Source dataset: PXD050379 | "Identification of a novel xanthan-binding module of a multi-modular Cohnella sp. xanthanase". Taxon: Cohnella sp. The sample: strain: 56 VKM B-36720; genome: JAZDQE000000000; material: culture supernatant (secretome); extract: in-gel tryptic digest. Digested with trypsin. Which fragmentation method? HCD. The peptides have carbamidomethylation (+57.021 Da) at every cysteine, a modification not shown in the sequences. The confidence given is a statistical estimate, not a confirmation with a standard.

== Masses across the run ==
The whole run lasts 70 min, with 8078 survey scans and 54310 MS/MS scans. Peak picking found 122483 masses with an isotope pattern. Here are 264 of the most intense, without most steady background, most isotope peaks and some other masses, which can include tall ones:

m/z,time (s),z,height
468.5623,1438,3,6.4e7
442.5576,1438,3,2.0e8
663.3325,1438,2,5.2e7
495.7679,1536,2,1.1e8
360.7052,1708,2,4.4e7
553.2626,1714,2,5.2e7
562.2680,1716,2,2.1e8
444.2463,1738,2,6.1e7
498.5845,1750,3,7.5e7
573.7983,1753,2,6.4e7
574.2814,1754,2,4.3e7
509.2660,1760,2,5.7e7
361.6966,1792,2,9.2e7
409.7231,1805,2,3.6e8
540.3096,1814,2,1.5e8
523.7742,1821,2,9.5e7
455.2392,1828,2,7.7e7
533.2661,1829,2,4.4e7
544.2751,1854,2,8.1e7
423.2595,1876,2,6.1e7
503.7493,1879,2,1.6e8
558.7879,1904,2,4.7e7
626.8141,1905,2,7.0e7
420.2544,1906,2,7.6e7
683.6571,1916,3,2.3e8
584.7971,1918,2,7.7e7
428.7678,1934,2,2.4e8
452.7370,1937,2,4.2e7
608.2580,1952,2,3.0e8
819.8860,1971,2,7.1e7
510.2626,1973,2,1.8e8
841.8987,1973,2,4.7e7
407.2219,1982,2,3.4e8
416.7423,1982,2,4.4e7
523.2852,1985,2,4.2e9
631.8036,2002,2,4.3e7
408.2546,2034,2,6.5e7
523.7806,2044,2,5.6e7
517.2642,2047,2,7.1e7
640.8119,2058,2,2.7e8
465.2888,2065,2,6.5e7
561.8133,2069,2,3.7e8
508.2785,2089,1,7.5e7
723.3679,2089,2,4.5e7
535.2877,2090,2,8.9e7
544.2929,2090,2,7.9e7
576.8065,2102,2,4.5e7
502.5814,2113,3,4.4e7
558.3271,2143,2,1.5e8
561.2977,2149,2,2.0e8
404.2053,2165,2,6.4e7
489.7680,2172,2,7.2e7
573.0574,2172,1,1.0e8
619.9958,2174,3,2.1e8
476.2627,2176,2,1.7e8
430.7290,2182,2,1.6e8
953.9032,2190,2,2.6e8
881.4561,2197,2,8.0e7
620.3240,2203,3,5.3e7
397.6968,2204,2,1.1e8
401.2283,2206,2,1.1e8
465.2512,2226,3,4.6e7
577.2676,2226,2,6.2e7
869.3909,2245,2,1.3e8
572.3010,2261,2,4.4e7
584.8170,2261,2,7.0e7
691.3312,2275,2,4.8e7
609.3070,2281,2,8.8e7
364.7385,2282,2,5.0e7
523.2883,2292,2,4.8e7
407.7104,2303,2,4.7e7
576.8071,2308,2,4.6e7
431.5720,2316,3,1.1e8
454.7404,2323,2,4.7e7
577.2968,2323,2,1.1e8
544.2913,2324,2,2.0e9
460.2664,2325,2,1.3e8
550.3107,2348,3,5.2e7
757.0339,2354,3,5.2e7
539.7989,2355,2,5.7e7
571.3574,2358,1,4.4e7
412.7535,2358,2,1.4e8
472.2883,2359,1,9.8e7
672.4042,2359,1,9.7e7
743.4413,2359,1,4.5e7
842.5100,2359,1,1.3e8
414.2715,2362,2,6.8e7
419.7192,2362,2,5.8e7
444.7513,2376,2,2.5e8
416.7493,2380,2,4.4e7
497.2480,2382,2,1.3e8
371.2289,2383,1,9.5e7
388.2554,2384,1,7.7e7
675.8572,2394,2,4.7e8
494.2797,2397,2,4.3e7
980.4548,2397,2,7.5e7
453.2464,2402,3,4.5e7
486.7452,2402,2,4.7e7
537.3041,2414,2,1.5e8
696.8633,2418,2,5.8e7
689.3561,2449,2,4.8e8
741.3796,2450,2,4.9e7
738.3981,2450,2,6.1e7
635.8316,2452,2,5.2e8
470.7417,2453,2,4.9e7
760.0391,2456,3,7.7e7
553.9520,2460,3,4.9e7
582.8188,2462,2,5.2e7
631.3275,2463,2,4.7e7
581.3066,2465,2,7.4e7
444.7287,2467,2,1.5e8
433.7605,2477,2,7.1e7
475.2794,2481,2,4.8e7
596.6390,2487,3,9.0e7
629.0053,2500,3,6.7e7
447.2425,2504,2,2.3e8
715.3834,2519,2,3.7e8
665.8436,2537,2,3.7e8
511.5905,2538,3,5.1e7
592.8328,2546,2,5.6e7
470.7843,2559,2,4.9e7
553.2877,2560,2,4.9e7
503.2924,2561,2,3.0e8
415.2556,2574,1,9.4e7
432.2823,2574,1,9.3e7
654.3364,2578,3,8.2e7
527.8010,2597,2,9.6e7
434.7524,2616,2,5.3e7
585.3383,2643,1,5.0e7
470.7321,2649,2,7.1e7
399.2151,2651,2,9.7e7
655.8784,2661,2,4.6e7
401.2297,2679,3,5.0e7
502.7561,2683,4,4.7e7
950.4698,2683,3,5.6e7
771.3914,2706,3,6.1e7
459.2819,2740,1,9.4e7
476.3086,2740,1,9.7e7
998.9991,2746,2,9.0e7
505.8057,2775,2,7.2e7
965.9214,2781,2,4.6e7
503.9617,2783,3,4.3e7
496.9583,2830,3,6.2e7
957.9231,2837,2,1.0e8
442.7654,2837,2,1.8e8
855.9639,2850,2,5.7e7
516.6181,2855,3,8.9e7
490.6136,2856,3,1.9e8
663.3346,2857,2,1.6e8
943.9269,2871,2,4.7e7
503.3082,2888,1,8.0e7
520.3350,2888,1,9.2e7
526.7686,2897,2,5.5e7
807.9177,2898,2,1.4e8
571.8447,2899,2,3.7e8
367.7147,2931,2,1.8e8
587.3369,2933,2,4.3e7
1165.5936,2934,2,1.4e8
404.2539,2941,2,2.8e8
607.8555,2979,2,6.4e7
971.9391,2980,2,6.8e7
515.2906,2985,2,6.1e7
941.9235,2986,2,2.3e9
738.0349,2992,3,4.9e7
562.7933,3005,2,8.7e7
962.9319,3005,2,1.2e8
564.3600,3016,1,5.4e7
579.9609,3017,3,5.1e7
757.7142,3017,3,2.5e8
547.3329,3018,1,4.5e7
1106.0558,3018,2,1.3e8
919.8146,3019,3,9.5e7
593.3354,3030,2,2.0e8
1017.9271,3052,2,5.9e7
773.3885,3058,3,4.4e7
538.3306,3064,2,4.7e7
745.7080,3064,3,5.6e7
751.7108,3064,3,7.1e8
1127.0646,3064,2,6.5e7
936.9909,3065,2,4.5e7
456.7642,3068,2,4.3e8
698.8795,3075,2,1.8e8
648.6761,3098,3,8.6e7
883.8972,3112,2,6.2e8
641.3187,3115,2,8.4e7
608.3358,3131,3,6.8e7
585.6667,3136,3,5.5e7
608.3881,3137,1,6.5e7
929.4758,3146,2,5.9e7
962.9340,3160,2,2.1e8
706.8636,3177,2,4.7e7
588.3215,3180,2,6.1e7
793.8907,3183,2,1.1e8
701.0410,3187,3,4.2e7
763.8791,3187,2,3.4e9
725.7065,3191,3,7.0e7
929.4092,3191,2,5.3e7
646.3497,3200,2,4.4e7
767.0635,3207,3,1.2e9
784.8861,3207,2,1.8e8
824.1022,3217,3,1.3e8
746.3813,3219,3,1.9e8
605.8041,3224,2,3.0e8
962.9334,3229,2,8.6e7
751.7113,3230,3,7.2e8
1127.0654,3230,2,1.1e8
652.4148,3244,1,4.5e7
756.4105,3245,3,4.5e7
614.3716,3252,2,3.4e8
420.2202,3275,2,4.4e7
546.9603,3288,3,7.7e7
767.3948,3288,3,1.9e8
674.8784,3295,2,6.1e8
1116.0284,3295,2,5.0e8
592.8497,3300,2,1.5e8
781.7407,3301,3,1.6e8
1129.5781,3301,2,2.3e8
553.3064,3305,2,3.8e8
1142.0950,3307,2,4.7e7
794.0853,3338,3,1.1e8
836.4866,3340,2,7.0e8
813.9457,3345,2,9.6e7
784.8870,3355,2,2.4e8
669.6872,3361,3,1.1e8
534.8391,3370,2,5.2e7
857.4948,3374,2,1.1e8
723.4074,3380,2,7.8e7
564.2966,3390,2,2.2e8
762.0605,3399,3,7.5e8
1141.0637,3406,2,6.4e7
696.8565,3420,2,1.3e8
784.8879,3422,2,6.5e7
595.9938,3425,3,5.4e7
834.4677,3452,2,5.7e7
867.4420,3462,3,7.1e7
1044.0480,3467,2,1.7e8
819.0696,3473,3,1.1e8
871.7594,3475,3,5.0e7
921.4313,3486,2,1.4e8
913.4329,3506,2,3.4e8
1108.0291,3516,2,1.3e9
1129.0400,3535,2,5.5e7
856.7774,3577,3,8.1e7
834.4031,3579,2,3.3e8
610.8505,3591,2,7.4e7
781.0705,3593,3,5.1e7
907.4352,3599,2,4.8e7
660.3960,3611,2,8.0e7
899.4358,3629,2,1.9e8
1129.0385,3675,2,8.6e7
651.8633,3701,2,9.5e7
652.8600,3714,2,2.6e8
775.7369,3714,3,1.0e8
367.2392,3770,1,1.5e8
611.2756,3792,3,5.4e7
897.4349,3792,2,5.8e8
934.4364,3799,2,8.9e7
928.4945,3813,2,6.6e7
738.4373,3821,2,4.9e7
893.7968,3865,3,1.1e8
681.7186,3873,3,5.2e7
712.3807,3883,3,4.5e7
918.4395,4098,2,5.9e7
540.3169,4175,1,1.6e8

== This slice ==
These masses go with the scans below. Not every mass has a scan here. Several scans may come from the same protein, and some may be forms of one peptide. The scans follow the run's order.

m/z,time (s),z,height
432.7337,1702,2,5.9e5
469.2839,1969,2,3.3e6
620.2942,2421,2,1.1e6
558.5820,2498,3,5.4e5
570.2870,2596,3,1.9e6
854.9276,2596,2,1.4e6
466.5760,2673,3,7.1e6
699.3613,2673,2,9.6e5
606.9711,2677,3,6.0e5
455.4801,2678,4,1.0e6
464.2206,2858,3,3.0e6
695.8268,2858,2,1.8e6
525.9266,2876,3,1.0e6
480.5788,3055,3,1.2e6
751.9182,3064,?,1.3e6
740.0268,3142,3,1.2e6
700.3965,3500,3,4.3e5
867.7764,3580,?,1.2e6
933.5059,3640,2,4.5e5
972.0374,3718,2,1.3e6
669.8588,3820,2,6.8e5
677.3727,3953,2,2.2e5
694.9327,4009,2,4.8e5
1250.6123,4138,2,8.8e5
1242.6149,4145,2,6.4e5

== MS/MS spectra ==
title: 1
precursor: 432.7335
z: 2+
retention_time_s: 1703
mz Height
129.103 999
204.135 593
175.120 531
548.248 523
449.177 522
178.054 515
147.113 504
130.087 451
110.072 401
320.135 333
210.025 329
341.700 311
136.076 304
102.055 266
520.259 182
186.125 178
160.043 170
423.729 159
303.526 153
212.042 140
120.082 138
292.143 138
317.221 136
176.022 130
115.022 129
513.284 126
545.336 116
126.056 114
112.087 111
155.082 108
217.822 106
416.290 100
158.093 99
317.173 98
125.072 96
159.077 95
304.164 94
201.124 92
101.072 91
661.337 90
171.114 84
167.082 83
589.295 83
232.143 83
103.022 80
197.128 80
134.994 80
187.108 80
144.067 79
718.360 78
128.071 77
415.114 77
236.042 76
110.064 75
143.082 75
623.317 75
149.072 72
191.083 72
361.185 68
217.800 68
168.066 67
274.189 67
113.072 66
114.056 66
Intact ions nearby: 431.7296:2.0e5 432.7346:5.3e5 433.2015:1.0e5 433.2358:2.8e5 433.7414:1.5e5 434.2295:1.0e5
Suggested sequence: [Gln->pyro-Glu]-QAHEVIGK [0.99]
Protein: Argininosuccinate lyase (argH, A0ABT6TUH2, Cohnella hashimotonis)
Ion assignments: immonium Q at 101.072, immonium E at 102.055, immonium H at 110.072, y1-H2O at 129.103, y1-NH3 at 130.087, y1 at 147.113, a2 at 155.082, internal IG at 171.114, y2-H2O at 186.125, y2-NH3 at 187.108, y2 at 204.135, a3 at 292.143, y3 at 317.221, b3 at 320.135, y6(2+) at 341.700, y4 at 416.290, parent-H2O(2+) at 423.729, b4 at 449.177, y5 at 545.336, b5 at 548.248, b6 at 661.337, b7 at 718.360

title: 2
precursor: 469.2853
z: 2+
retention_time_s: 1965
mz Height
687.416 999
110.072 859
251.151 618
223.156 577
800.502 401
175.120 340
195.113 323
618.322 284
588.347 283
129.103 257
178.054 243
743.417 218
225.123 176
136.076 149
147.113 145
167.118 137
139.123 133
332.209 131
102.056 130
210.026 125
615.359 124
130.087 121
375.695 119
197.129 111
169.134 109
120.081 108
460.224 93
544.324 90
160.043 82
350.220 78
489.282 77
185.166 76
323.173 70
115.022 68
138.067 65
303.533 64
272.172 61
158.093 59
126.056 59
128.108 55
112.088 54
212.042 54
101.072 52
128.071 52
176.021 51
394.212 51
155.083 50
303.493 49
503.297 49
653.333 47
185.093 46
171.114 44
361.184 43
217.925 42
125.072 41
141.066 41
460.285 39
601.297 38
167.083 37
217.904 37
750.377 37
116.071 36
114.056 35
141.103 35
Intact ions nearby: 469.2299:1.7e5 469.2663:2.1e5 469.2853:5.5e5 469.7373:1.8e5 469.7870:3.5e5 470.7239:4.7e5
Suggested sequence: not identified

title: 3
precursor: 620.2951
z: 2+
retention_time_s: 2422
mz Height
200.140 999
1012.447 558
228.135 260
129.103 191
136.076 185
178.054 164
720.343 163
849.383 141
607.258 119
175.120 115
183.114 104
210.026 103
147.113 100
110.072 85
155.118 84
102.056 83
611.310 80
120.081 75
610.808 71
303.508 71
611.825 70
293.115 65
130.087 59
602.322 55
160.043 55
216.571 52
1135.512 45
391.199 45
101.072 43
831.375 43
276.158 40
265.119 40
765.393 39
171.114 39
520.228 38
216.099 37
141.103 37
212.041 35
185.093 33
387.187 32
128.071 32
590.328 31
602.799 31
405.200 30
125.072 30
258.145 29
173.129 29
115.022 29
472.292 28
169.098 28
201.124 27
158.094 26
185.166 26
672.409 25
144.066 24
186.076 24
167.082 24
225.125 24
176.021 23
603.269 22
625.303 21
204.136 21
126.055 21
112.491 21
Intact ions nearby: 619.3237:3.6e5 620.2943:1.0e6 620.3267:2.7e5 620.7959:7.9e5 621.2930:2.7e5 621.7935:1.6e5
Suggested sequence: NIYELSDEEK [0.99]
Protein: Glutamine synthetase (glnA, A0ABT6TCY0, Cohnella hashimotonis)
Ion assignments: immonium E at 102.056, y1-H2O at 129.103, y1-NH3 at 130.087, immonium Y at 136.076, y1 at 147.113, internal LS-CO at 173.129, internal LS-H2O at 183.114, a2 at 200.140, internal LS at 201.124, b2 at 228.135, y2-H2O at 258.145, internal YE-CO at 265.119, y2 at 276.158, internal YE at 293.115, y3-H2O at 387.187, b3 at 391.199, y3 at 405.200, y4 at 520.228, y5 at 607.258, y7-H2O at 831.375, y7 at 849.383, y8 at 1012.447

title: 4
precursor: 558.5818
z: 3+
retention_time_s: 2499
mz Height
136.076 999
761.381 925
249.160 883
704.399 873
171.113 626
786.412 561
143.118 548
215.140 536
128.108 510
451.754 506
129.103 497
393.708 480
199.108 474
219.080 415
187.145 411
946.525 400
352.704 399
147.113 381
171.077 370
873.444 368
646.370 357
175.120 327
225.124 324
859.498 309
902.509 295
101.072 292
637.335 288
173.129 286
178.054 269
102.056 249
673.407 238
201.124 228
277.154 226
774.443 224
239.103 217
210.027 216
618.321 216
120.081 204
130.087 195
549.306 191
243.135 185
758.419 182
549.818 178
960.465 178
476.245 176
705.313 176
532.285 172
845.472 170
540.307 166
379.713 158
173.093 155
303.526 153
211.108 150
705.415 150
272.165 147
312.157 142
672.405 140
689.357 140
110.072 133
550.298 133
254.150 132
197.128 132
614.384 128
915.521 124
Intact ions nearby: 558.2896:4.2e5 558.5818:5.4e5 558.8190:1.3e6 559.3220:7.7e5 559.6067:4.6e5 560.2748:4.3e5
Suggested sequence: DMQEDKEGMFDTVK isolated at M+1 [0.60]
Protein: Argininosuccinate lyase (argH, A0ABT6TUH2, Cohnella hashimotonis), if the peptide is right
Ion assignments: immonium Q at 101.072, immonium E at 102.056, immonium F at 120.081, y1-H2O at 129.103, y1-NH3 at 130.087, y1 at 147.113, a2 at 219.080, y12-NH3(2+) at 705.313

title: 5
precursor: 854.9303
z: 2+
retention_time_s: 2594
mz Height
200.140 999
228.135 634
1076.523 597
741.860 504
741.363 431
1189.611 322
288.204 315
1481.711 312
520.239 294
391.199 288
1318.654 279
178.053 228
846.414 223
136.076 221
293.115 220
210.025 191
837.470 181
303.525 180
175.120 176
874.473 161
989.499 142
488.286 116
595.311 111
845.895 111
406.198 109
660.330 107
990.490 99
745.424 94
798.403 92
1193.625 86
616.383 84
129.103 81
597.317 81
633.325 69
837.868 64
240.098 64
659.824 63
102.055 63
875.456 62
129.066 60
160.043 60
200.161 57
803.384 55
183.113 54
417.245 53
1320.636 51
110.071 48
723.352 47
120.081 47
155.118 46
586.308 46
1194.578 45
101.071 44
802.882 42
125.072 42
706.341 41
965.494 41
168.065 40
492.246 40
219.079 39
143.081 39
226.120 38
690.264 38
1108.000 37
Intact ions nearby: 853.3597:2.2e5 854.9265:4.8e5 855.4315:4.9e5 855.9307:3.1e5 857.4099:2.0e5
Relative to scan 3, this peptide measures about 469.27 Da heavier. The peaks in common include scan 3's b2 and b3. Shifted by that mass: that scan's y1 to 616.383 (y5 here), y2 to 745.424 (y6 here), y3 to 874.473 (y7 here), y4 to 989.499 (y8 here), y5 to 1076.523 (y9 here).
Suggested sequence: NIYELSDEEKAEIR [0.99]
Protein: Glutamine synthetase (glnA, A0ABT6TCY0, Cohnella hashimotonis)
Ion assignments: immonium E at 102.055, immonium Y at 136.076, y1 at 175.120, a2 at 200.140, b2 at 228.135, y2 at 288.204, internal YE at 293.115, b3 at 391.199, internal IYE at 406.198, y3 at 417.245, y4 at 488.286, a4 at 492.246, b4 at 520.239, y10-H2O(2+) at 586.308, y10(2+) at 595.311, y5 at 616.383, b5 at 633.325, y11(2+) at 659.824, y12(2+) at 741.363, y12(2+)+i at 741.860, y6 at 745.424, parent-NH3(2+) at 846.414, y7 at 874.473, y8 at 989.499, y9 at 1076.523, y10 at 1189.611, y11 at 1318.654, y12 at 1481.711

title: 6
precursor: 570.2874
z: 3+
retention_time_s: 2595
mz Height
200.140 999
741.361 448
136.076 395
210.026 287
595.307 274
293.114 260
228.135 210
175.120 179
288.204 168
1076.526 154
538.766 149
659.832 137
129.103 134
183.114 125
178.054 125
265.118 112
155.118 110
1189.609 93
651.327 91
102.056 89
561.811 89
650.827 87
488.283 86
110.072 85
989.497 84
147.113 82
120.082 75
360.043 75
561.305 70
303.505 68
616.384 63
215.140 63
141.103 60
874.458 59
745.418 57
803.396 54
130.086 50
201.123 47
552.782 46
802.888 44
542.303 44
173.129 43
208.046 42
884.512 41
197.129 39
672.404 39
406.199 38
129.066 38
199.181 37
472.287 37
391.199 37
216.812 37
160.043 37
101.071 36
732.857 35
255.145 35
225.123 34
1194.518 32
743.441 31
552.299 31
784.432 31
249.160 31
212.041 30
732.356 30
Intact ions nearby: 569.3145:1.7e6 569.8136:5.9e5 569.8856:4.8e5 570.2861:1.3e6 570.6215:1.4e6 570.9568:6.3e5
Same neutral mass as scan 5, at another charge and at about the same time. Shared peaks include that scan's y6, y7, y8, y9, y10, y10(2+), y11(2+) and y12(2+).
Suggested sequence: NIYELSDEEKAEIR [0.99]
Protein: Glutamine synthetase (glnA, A0ABT6TCY0, Cohnella hashimotonis)
Ion assignments: immonium E at 102.056, immonium Y at 136.076, internal LS-CO at 173.129, y1 at 175.120, internal LS-H2O at 183.114, a2 at 200.140, internal LS at 201.123, b2 at 228.135, internal YE-CO at 265.118, y2 at 288.204, internal YE at 293.114, b3 at 391.199, internal IYE at 406.199, y4 at 488.283, y9(2+) at 538.766, y10(2+) at 595.307, y5 at 616.384, y11-H2O(2+) at 650.827, y11-H2O(2+)+i at 651.327, y11(2+) at 659.832, y12-H2O(2+) at 732.356, y12-H2O(2+)+i at 732.857, y12(2+) at 741.361, y6 at 745.418, y7 at 874.458, y8 at 989.497, y9 at 1076.526, y10 at 1189.609

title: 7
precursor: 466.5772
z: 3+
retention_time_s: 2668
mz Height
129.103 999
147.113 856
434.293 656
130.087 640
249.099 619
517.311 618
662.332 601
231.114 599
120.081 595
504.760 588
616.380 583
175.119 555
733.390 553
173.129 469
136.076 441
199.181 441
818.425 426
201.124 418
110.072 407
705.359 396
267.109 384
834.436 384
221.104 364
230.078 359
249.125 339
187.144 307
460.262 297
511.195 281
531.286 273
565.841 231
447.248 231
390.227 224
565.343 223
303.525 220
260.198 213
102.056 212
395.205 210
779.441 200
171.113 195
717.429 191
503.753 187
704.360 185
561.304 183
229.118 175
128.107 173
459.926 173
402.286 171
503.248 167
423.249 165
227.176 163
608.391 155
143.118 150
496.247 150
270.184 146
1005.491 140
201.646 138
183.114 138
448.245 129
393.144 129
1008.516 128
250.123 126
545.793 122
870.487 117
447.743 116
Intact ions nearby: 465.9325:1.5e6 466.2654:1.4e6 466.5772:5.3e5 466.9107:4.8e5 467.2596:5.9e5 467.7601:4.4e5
Suggested sequence: EFIDNYVDVKR [0.99]
Protein: Glutamine synthetase (glnA, A0ABT6TCY0, Cohnella hashimotonis)
Ion assignments: a1 at 102.056, immonium F at 120.081, immonium Y at 136.076, y1 at 175.119, y3(2+) at 201.646, a2 at 249.125, y6(2+) at 390.227, internal DNY at 393.144, y3 at 402.286, y7(2+) at 447.248, y8-NH3(2+) at 496.247, y8(2+) at 504.760, y4 at 517.311, y9(2+) at 561.304, y5 at 616.380, y6 at 779.441, y8 at 1008.516

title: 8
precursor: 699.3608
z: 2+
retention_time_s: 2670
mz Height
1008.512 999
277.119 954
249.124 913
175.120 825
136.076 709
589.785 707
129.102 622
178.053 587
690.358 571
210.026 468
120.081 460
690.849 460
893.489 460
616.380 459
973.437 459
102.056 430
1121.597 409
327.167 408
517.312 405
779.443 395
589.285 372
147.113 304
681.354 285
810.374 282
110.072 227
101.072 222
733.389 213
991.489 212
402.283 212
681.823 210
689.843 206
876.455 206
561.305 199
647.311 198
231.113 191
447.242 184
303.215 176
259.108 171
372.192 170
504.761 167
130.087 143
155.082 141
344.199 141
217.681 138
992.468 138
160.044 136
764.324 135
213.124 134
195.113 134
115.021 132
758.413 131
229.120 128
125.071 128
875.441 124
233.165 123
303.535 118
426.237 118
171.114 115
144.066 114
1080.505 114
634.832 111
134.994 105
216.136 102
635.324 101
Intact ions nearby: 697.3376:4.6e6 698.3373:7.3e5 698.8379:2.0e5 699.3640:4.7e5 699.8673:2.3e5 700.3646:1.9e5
The same neutral mass as scan 7, at another charge and at about the same time. Recurring here: scan 7's y3, y4, y5, y6, y7(2+), y8, y8(2+) and y9(2+).
Suggested sequence: EFIDNYVDVKR [0.99]
Protein: Glutamine synthetase (glnA, A0ABT6TCY0, Cohnella hashimotonis)
Ion assignments: a1 at 102.056, immonium F at 120.081, immonium Y at 136.076, y1 at 175.120, internal ID at 229.120, a2 at 249.124, b2-H2O at 259.108, b2 at 277.119, y2 at 303.215, b3-H2O at 372.192, y3 at 402.283, y7(2+) at 447.242, y8(2+) at 504.761, y4 at 517.312, y9(2+) at 561.305, y5 at 616.380, y10(2+) at 634.832, parent-H2O(2+) at 690.358, parent-NH3(2+) at 690.849, b6-H2O at 764.324, y6 at 779.443, y7-NH3 at 876.455, y7 at 893.489, y8-NH3 at 991.489, y8 at 1008.512, y9 at 1121.597

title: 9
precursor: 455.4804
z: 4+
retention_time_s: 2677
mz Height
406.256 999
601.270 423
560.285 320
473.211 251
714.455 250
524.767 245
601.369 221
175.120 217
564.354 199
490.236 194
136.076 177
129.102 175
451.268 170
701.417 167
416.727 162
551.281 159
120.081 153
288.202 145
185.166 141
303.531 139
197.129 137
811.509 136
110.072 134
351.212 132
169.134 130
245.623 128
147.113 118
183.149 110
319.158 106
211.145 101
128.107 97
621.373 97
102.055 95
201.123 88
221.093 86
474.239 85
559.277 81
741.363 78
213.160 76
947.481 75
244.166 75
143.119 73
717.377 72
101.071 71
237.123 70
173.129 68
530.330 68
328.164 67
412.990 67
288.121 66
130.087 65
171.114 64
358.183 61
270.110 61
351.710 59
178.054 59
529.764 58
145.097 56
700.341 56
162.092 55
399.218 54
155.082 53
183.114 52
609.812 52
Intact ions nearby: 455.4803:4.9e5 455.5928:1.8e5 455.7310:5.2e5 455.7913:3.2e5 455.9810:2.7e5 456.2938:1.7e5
Suggested sequence: SRNDQVATDMHLYLR [0.99]
Protein: Argininosuccinate lyase (argH, A0ABT6TUH2, Cohnella hashimotonis)
Ion assignments: immonium Q at 101.071, immonium H at 110.072, immonium Y at 136.076, y1 at 175.120, internal ATD-H2O at 270.110, internal ATD at 288.121, y2 at 288.202, y5(2+) at 351.212, b3 at 358.183, y6(2+) at 416.727, y3 at 451.268, b4 at 473.211, y7(2+) at 474.239, y8(2+) at 524.767, y9-H2O(2+) at 551.281, y9(2+) at 560.285, y4 at 564.354, b5 at 601.270, y10(2+) at 609.812, b6 at 700.341, y5 at 701.417, y7 at 947.481
Probable co-eluting peptide: VPLAVNIGK, 2+, precursor 455.79. Ions: y1 at 147.113, b2 at 197.129, y5 at 530.330, y6 at 601.369, y7 at 714.455, y8 at 811.509

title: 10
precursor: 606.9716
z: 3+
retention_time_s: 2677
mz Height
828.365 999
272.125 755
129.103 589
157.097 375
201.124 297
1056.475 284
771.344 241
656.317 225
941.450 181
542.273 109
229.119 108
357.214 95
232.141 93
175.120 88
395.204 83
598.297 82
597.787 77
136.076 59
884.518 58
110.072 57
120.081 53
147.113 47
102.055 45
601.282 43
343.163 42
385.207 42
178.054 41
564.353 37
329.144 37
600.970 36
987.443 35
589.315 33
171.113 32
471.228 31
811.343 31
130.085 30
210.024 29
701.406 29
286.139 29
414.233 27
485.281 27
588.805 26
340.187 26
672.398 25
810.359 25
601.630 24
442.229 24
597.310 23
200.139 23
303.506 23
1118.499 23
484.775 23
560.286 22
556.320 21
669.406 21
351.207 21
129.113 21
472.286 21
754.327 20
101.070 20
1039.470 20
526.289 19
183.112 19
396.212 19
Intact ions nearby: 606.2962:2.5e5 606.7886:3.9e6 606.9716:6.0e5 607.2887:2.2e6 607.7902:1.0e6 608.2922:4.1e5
The same neutral mass as scan 9, at another charge and at about the same time. The peaks in common include that scan's y1, y4, y5, y5(2+) and y9(2+).
Suggested sequence: SRNDQVATDMHLYLR [0.90]
Protein: Argininosuccinate lyase (argH, A0ABT6TUH2, Cohnella hashimotonis)
Ion assignments: immonium Q at 101.070, immonium H at 110.072, immonium R at 129.113, immonium Y at 136.076, y1 at 175.120, y5(2+) at 351.207, y9(2+) at 560.286, y4 at 564.353, parent-H2O(3+) at 600.970, parent-NH3(3+) at 601.282, y5 at 701.406, b9 at 987.443, b10 at 1118.499

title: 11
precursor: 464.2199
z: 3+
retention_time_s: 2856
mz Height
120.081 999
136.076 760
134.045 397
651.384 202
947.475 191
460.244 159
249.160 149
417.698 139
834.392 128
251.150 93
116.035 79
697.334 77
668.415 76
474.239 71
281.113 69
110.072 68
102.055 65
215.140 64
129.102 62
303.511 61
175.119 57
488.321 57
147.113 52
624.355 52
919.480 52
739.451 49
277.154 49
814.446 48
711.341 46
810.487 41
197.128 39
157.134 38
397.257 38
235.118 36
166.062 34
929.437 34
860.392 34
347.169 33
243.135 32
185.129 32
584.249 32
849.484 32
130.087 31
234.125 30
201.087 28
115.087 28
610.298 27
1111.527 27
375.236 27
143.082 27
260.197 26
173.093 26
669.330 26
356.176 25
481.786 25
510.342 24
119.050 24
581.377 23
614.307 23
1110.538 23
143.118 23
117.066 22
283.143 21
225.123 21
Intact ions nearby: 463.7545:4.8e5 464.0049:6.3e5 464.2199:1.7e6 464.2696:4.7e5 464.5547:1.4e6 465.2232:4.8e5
Suggested sequence: IHPHEYGLYFD [0.99]
Protein: Glutamine synthetase (glnA, A0ABT6TCY0, Cohnella hashimotonis)
Ion assignments: immonium E at 102.055, immonium H at 110.072, y1-H2O at 116.035, immonium F at 120.081, y1 at 134.045, immonium Y at 136.076, internal HP at 235.118, b4(2+) at 243.135, internal LY-CO at 249.160, b2 at 251.150, internal LY at 277.154, y2 at 281.113, b7(2+) at 417.698, b8(2+) at 474.239, internal PHEYG at 584.249, b5 at 614.307, internal PHEYGL at 697.334, b7 at 834.392, a8 at 919.480, b8 at 947.475, b9 at 1110.538

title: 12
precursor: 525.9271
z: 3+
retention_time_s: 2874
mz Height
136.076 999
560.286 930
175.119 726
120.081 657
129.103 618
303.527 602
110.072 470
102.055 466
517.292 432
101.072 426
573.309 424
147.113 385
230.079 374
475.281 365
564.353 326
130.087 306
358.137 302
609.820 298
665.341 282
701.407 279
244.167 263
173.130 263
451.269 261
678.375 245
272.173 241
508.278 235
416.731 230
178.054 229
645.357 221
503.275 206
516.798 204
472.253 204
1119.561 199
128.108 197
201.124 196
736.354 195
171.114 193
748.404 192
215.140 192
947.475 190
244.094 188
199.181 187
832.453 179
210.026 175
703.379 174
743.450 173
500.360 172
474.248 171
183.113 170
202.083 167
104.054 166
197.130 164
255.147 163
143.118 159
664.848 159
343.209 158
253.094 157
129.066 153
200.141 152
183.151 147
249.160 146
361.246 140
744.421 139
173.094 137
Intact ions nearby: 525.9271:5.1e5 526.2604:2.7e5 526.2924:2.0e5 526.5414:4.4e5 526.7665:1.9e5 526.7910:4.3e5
Against scan 9, this peptide measures about 243.13 Da lighter. Shared peaks include that scan's y3, y4, y5, y6(2+), y7, y7(2+), y9(2+) and y10(2+). Moved by the same mass: scan 9's b4 to 230.079 (b2 here), b5 to 358.137 (b3 here).
Suggested sequence: NDQVATDMHLYLR [0.99]
Protein: Argininosuccinate lyase (argH, A0ABT6TUH2, Cohnella hashimotonis)
Ion assignments: immonium Q at 101.072, immonium M at 104.054, immonium H at 110.072, immonium Y at 136.076, y1 at 175.119, a2 at 202.083, b2 at 230.079, b3 at 358.137, y6(2+) at 416.731, y3 at 451.269, y7(2+) at 474.248, y9(2+) at 560.286, y4 at 564.353, y10(2+) at 609.820, y11-H2O(2+) at 664.848, y11-NH3(2+) at 665.341, y5 at 701.407, y6 at 832.453, y7 at 947.475, y9 at 1119.561

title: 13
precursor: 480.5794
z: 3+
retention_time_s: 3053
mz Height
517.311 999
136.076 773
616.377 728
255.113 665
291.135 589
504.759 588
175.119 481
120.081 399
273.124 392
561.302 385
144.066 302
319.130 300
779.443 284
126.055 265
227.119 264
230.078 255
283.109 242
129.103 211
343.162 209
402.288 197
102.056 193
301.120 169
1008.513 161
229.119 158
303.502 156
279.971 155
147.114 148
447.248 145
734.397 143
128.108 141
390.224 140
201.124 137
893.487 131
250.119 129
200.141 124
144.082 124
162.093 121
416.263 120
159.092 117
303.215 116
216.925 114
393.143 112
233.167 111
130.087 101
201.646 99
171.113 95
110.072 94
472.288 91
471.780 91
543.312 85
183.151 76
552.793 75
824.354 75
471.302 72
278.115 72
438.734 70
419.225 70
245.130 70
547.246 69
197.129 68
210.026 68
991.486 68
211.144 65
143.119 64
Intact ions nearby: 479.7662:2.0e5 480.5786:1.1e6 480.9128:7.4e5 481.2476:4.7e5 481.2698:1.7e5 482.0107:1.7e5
Compared with scan 7, the neutral mass is about 42.01 Da heavier. Recurring here: scan 7's y4, y5, y6, y6(2+), y7(2+), y8, y8(2+) and y9(2+).
Suggested sequence: [Acetyl]-EFIDNYVDVKR [0.80]
Protein: Glutamine synthetase (glnA, A0ABT6TCY0, Cohnella hashimotonis), if the peptide is right
Ion assignments: immonium E at 102.056, immonium F at 120.081, immonium Y at 136.076, a1 at 144.066, y1 at 175.119, internal ID-CO at 201.124, y3(2+) at 201.646, internal ID at 229.119, internal DN at 230.078, internal NY-CO at 250.119, internal NY at 278.115, a2 at 291.135, b2-H2O at 301.120, y2 at 303.215, b2 at 319.130, internal IDN at 343.162, y6(2+) at 390.224, internal DNY at 393.143, y3 at 402.288, y7-NH3(2+) at 438.734, y7(2+) at 447.248, y8(2+) at 504.759, y4 at 517.311, b4 at 547.246, y9-NH3(2+) at 552.793, y9(2+) at 561.302, y5 at 616.377, y6 at 779.443, b6 at 824.354, y7 at 893.487, y8-NH3 at 991.486, y8 at 1008.513

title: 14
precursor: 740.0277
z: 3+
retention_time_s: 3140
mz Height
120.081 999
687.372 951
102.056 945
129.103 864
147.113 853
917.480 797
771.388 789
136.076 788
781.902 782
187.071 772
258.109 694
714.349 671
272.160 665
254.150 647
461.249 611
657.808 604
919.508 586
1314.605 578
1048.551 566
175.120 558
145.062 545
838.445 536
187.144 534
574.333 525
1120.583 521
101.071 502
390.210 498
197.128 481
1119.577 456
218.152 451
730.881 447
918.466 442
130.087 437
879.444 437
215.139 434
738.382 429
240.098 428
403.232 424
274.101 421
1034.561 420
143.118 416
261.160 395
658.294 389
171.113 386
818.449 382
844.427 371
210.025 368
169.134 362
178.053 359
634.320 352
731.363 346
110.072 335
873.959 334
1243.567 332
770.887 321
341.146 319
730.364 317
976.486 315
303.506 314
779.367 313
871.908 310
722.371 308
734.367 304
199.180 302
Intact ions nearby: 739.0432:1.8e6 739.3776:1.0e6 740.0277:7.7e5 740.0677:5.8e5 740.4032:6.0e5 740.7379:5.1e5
Suggested sequence: SGEQQFLIADEDIHMNIEK isolated at M+1 [0.98]
Protein: Argininosuccinate lyase (argH, A0ABT6TUH2, Cohnella hashimotonis)
Ion assignments: immonium Q at 101.071, immonium E at 102.056, immonium H at 110.072, immonium F at 120.081, y1-H2O at 129.103, y1-NH3 at 130.087, b2 at 145.062, y1 at 147.113, b3 at 274.101, y5 at 634.320, y11(2+) at 657.808, y12(2+) at 714.349, y13(2+) at 770.887, y6 at 771.388, y14(2+) at 844.427, y10 at 1243.567, y11 at 1314.605

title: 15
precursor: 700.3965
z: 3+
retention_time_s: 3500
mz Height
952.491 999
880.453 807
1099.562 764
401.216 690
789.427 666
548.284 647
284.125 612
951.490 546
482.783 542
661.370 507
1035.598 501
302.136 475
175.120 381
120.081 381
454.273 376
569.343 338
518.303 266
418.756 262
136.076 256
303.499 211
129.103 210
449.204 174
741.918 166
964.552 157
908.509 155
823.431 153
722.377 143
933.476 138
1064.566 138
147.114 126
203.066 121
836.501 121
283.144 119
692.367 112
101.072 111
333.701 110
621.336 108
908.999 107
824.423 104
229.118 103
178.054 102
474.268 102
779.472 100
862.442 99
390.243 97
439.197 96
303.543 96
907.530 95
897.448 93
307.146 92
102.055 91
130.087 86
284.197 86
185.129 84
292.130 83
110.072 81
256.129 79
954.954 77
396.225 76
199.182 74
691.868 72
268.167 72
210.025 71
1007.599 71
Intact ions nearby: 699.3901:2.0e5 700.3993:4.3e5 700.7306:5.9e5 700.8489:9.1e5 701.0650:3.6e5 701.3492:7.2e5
Suggested sequence: RIDALPLGAGALAGTTFAIDR [0.99]
Protein: Argininosuccinate lyase (argH, A0ABT6TUH2, Cohnella hashimotonis)
Ion assignments: immonium F at 120.081, y1 at 175.120, internal PLG at 268.167, b6(2+) at 333.701, b7(2+) at 390.243, internal PLGAG at 396.225, b8(2+) at 418.756, b9(2+) at 454.273, y4 at 474.268, b10(2+) at 482.783, b11(2+) at 518.303, b5 at 569.343, y5 at 621.336, y6 at 722.377, b7 at 779.472, y7 at 823.431, b8 at 836.501, y8-H2O at 862.442, y8 at 880.453, b9 at 907.530, y9-H2O at 933.476, y9 at 951.490, b10 at 964.552, a11 at 1007.599, b11 at 1035.598, y10 at 1064.566

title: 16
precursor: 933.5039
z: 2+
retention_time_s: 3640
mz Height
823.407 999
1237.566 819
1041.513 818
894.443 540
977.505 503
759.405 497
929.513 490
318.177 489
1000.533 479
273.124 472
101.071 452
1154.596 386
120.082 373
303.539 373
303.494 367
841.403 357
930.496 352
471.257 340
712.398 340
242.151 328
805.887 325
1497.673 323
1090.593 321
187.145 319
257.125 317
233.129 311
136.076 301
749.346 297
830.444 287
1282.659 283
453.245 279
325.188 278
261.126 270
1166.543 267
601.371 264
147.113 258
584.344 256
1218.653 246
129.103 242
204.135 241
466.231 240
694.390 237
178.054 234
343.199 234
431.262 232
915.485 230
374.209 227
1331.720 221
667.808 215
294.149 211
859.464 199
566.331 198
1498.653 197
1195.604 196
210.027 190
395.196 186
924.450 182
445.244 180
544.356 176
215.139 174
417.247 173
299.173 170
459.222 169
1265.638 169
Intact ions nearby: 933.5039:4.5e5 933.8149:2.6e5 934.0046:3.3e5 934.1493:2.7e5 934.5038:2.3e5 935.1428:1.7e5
Suggested sequence: TLQGALQLFAPM[Oxidation]IATM[Oxidation]K [0.99]
Protein: Argininosuccinate lyase (argH, A0ABT6TUH2, Cohnella hashimotonis)
Ion assignments: immonium Q at 101.071, immonium F at 120.082, y1-H2O at 129.103, y1 at 147.113, a2 at 187.145, b2 at 215.139, internal GAL at 242.151, internal QGA at 257.125, y2 at 294.149, internal LQG at 299.173, b3-H2O at 325.188, b3 at 343.199, y3 at 395.196, b5-H2O at 453.245, y4 at 466.231, b5 at 471.257, b6-H2O at 566.331, b6 at 584.344, b7-H2O at 694.390, b7 at 712.398, y7-CH4SO at 759.405, y7 at 823.407, y8-CH4SO at 830.444, y8 at 894.443, y9 at 1041.513, y10-CH4SO at 1090.593, y10 at 1154.596, y11-CH4SO at 1218.653, y11-NH3 at 1265.638, y11 at 1282.659

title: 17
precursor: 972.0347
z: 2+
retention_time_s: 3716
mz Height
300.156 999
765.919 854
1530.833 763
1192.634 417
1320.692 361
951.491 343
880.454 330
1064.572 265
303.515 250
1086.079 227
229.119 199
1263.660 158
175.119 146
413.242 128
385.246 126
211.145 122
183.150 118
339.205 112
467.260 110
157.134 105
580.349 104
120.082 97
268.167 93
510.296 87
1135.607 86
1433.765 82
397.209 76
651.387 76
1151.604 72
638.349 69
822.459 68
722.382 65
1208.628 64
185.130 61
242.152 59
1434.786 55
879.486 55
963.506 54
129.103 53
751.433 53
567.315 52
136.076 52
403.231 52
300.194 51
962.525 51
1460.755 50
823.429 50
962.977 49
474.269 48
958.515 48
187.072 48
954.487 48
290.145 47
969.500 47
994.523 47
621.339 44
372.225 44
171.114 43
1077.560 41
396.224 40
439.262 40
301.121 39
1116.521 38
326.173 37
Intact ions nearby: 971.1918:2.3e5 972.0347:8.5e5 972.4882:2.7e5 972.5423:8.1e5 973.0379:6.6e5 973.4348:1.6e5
Relative to scan 15, this peptide measures about 156.11 Da lighter. The peaks in common include that scan's y1, y4, y5, y6, y7, y8, y9 and y10. Shifted by that mass: scan 15's b9 to 751.433 (b8 here), b11 to 879.486 (b10 here).
Suggested sequence: IDALPLGAGALAGTTFAIDR [0.99]
Protein: Argininosuccinate lyase (argH, A0ABT6TUH2, Cohnella hashimotonis)
Ion assignments: immonium F at 120.082, internal AL-CO at 157.134, internal LG at 171.114, y1 at 175.119, internal LP-CO at 183.150, internal AL at 185.130, internal DA at 187.072, internal LP at 211.145, b2 at 229.119, internal LGA at 242.152, internal PLG at 268.167, y2 at 290.145, b3 at 300.156, internal PLGA at 339.205, a4 at 385.246, internal PLGAG at 396.224, internal DALP at 397.209, y3 at 403.231, b4 at 413.242, internal PLGAGA at 467.260, y4 at 474.269, b5 at 510.296, y5 at 621.339, y6 at 722.382, b8 at 751.433, y16(2+) at 765.919, y17(2+) at 822.459, y7 at 823.429, b10 at 879.486, y8 at 880.454, y9 at 951.491, parent-NH3(2+) at 963.506, y10 at 1064.572, y11 at 1135.607, y12 at 1192.634, y13 at 1263.660, y14 at 1320.692, y15 at 1433.765, y16 at 1530.833

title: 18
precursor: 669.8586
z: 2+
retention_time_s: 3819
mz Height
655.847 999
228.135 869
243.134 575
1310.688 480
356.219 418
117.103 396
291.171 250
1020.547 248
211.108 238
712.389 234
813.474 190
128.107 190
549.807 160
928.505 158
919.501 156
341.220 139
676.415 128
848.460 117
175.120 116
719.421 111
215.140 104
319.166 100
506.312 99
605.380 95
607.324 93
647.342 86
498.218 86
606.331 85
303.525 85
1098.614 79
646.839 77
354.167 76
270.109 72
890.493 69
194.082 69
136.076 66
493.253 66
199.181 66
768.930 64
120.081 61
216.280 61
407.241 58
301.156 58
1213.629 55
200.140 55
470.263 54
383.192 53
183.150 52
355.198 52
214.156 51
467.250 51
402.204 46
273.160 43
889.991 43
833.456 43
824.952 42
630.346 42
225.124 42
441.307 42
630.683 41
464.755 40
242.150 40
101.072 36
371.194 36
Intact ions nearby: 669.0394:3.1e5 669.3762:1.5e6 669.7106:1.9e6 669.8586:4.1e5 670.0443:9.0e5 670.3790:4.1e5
Suggested sequence: [Acetyl]-LYTAELLNFGR [0.75]
Protein: Argininosuccinate lyase (argH, A0ABT6TUH2, Cohnella hashimotonis), if the peptide is right
Ion assignments: immonium F at 120.081, a1 at 128.107, immonium Y at 136.076, y1 at 175.120, a2 at 291.171, b2-H2O at 301.156, b2 at 319.166, b3-H2O at 402.204, y4 at 493.253, y5 at 606.331, y6 at 719.421, y7 at 848.460, y8 at 919.501, y9 at 1020.547

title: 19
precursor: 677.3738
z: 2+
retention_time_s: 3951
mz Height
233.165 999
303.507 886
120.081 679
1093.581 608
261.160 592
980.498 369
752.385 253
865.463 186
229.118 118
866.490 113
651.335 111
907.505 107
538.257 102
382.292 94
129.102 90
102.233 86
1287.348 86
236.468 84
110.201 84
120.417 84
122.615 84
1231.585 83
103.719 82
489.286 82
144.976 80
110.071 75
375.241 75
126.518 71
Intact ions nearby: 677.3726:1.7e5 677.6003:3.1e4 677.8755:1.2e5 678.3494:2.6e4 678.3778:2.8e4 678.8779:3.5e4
Suggested sequence: FLLDLTLDEFK [0.98]
Protein: Argininosuccinate lyase (argH, A0ABT6TUH2, Cohnella hashimotonis)
Ion assignments: immonium F at 120.081, y1-H2O at 129.102, internal LD at 229.118, a2 at 233.165, b2 at 261.160, y4 at 538.257, y5 at 651.335, y6 at 752.385, y7 at 865.463, y8 at 980.498, y9 at 1093.581

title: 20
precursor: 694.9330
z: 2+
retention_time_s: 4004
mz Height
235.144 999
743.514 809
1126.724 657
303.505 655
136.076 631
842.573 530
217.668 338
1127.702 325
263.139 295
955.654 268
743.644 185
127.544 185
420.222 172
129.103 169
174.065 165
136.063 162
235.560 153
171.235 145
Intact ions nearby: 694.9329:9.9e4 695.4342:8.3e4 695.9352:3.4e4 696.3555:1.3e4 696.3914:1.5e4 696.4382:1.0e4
Suggested sequence: VYGNLVGLLTVLK [0.90]
Protein: Argininosuccinate lyase (argH, A0ABT6TUH2, Cohnella hashimotonis)
Ion assignments: y1-H2O at 129.103, immonium Y at 136.076, a2 at 235.144, b2 at 263.139, y7 at 743.514, y8 at 842.573, y9 at 955.654, y11 at 1126.724

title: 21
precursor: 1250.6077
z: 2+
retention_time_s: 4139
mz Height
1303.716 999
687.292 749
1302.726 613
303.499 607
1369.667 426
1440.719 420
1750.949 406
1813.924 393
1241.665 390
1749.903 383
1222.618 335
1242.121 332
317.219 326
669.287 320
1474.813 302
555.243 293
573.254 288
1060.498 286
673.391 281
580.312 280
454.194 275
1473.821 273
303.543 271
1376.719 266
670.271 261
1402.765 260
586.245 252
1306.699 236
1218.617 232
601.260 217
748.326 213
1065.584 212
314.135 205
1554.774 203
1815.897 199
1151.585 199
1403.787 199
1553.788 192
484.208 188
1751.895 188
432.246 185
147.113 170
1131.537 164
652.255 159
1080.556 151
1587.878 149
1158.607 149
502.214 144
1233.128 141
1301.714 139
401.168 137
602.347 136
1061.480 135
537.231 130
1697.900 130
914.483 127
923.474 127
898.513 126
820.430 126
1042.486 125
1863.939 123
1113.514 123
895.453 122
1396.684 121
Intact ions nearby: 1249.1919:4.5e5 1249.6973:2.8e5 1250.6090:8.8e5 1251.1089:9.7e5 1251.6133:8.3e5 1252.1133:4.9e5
Suggested sequence: TPDSTANPYLAFAAM[Oxidation]LM[Oxidation]AGLDGIK [0.99]
Protein: Glutamine synthetase (glnA, A0ABT6TCY0, Cohnella hashimotonis)
Ion assignments: y1 at 147.113, b3 at 314.135, y3 at 317.219, b4 at 401.168, y4 at 432.246, b5-H2O at 484.208, b5 at 502.214, b6-H2O at 555.243, b6 at 573.254, internal PDSTAN at 586.245, y6 at 602.347, b7-H2O at 669.287, b7-NH3 at 670.271, y7 at 673.391, b7 at 687.292, y8 at 820.430, b10-H2O at 1042.486, b10 at 1060.498, y10 at 1080.556, b11-H2O at 1113.514, b11 at 1131.537, y11 at 1151.585, parent-CH4SO(2+) at 1218.617, y12 at 1222.618, y13 at 1369.667, y14-CH4SO at 1376.719, y14 at 1440.719, y15 at 1553.788, y17 at 1813.924

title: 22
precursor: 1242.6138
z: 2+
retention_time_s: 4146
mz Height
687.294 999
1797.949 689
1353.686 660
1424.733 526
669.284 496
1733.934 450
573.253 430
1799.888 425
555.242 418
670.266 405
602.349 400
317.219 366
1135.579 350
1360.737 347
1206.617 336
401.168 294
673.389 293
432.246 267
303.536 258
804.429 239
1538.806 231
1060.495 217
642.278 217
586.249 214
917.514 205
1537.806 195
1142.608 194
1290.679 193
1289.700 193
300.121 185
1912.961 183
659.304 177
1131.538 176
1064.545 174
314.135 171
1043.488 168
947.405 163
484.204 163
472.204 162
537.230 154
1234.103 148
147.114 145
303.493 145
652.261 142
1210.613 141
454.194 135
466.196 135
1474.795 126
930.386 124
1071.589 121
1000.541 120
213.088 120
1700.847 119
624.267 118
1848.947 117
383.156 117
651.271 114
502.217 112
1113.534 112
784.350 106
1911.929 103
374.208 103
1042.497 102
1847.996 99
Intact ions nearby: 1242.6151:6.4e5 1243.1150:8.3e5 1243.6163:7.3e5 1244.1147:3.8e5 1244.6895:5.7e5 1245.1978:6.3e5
Against scan 21, the neutral mass is about 15.99 Da lighter. Shared peaks include that scan's b7, b10, b11, y1, y3, y4, y6 and y7. Moved by the same mass: that scan's y8 to 804.429, y10 to 1064.545, y11 to 1135.579, y12 to 1206.617, y13 to 1353.686.
Suggested sequence: TPDSTANPYLAFAAM[Oxidation]LMAGLDGIK [0.99]
Protein: Glutamine synthetase (glnA, A0ABT6TCY0, Cohnella hashimotonis)
Ion assignments: y1 at 147.114, internal PD at 213.088, internal PDS at 300.121, b3 at 314.135, y3 at 317.219, internal PYL at 374.208, b4-H2O at 383.156, b4 at 401.168, y4 at 432.246, internal PDSTA at 472.204, b5-H2O at 484.204, b5 at 502.217, b6-H2O at 555.242, b6 at 573.253, internal PDSTAN at 586.249, y6 at 602.349, a7 at 659.304, b7-H2O at 669.284, b7-NH3 at 670.266, y7 at 673.389, b7 at 687.294, b8 at 784.350, y8 at 804.429, y9 at 917.514, b9-NH3 at 930.386, b9 at 947.405, b10-H2O at 1042.497, b10-NH3 at 1043.488, b10 at 1060.495, y10 at 1064.545, y11-CH4SO at 1071.589, b11-H2O at 1113.534, b11 at 1131.538, y11 at 1135.579, y12 at 1206.617, parent-CH4SO(2+) at 1210.613, parent-NH3(2+) at 1234.103, y13-CH4SO at 1289.700, y13 at 1353.686, y14-CH4SO at 1360.737, y14 at 1424.733, y15 at 1537.806, y15+i at 1538.806, y16 at 1700.847, y17-CH4SO at 1733.934, y17 at 1797.949

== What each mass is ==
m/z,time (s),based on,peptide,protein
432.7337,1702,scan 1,[Gln->pyro-Glu]-QAHEVIGK,argH
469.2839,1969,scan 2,unlabelled,-
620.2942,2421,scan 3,NIYELSDEEK,glnA
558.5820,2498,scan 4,DMQEDKEGMFDTVK isolated at M+1 (uncertain),"argH, if the peptide is right"
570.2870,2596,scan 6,NIYELSDEEKAEIR,glnA
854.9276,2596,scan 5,NIYELSDEEKAEIR,glnA
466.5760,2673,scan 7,EFIDNYVDVKR,glnA
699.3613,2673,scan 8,EFIDNYVDVKR,glnA
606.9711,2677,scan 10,SRNDQVATDMHLYLR,argH
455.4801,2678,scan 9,SRNDQVATDMHLYLR,argH
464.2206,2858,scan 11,IHPHEYGLYFD,glnA
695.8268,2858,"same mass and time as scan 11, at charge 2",IHPHEYGLYFD,glnA
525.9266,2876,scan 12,NDQVATDMHLYLR,argH
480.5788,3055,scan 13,[Acetyl]-EFIDNYVDVKR (uncertain),"glnA, if the peptide is right"
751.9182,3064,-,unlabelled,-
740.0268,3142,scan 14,SGEQQFLIADEDIHMNIEK isolated at M+1,argH
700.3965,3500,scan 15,RIDALPLGAGALAGTTFAIDR,argH
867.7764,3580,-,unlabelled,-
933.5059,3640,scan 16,TLQGALQLFAPM[Oxidation]IATM[Oxidation]K,argH
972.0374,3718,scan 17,IDALPLGAGALAGTTFAIDR,argH
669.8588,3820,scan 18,[Acetyl]-LYTAELLNFGR (uncertain),"argH, if the peptide is right"
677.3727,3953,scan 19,FLLDLTLDEFK,argH
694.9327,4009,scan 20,VYGNLVGLLTVLK,argH
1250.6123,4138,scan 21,TPDSTANPYLAFAAM[Oxidation]LM[Oxidation]AGLDGIK,glnA
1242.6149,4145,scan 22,TPDSTANPYLAFAAM[Oxidation]LMAGLDGIK,glnA

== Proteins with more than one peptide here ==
- Scans 1, 9, 10, 12, 14, 15, 16, 17, 19 and 20: 9 peptides of Argininosuccinate lyase (argH, A0ABT6TUH2, Cohnella hashimotonis). These scans cover residues 72-90, 108-122, 189-209, 299-311, 334-350, 383-390 and 401-411 of its 471 residues. Scans 4 and 18 may belong here too.
- Scans 3, 5, 6, 7, 8, 11, 21 and 22: 5 peptides of Glutamine synthetase (glnA, A0ABT6TCY0, Cohnella hashimotonis). These scans cover residues 362-385, 401-414, 443-453 and 463-473 of its 474 residues. Scan 13 may belong here too.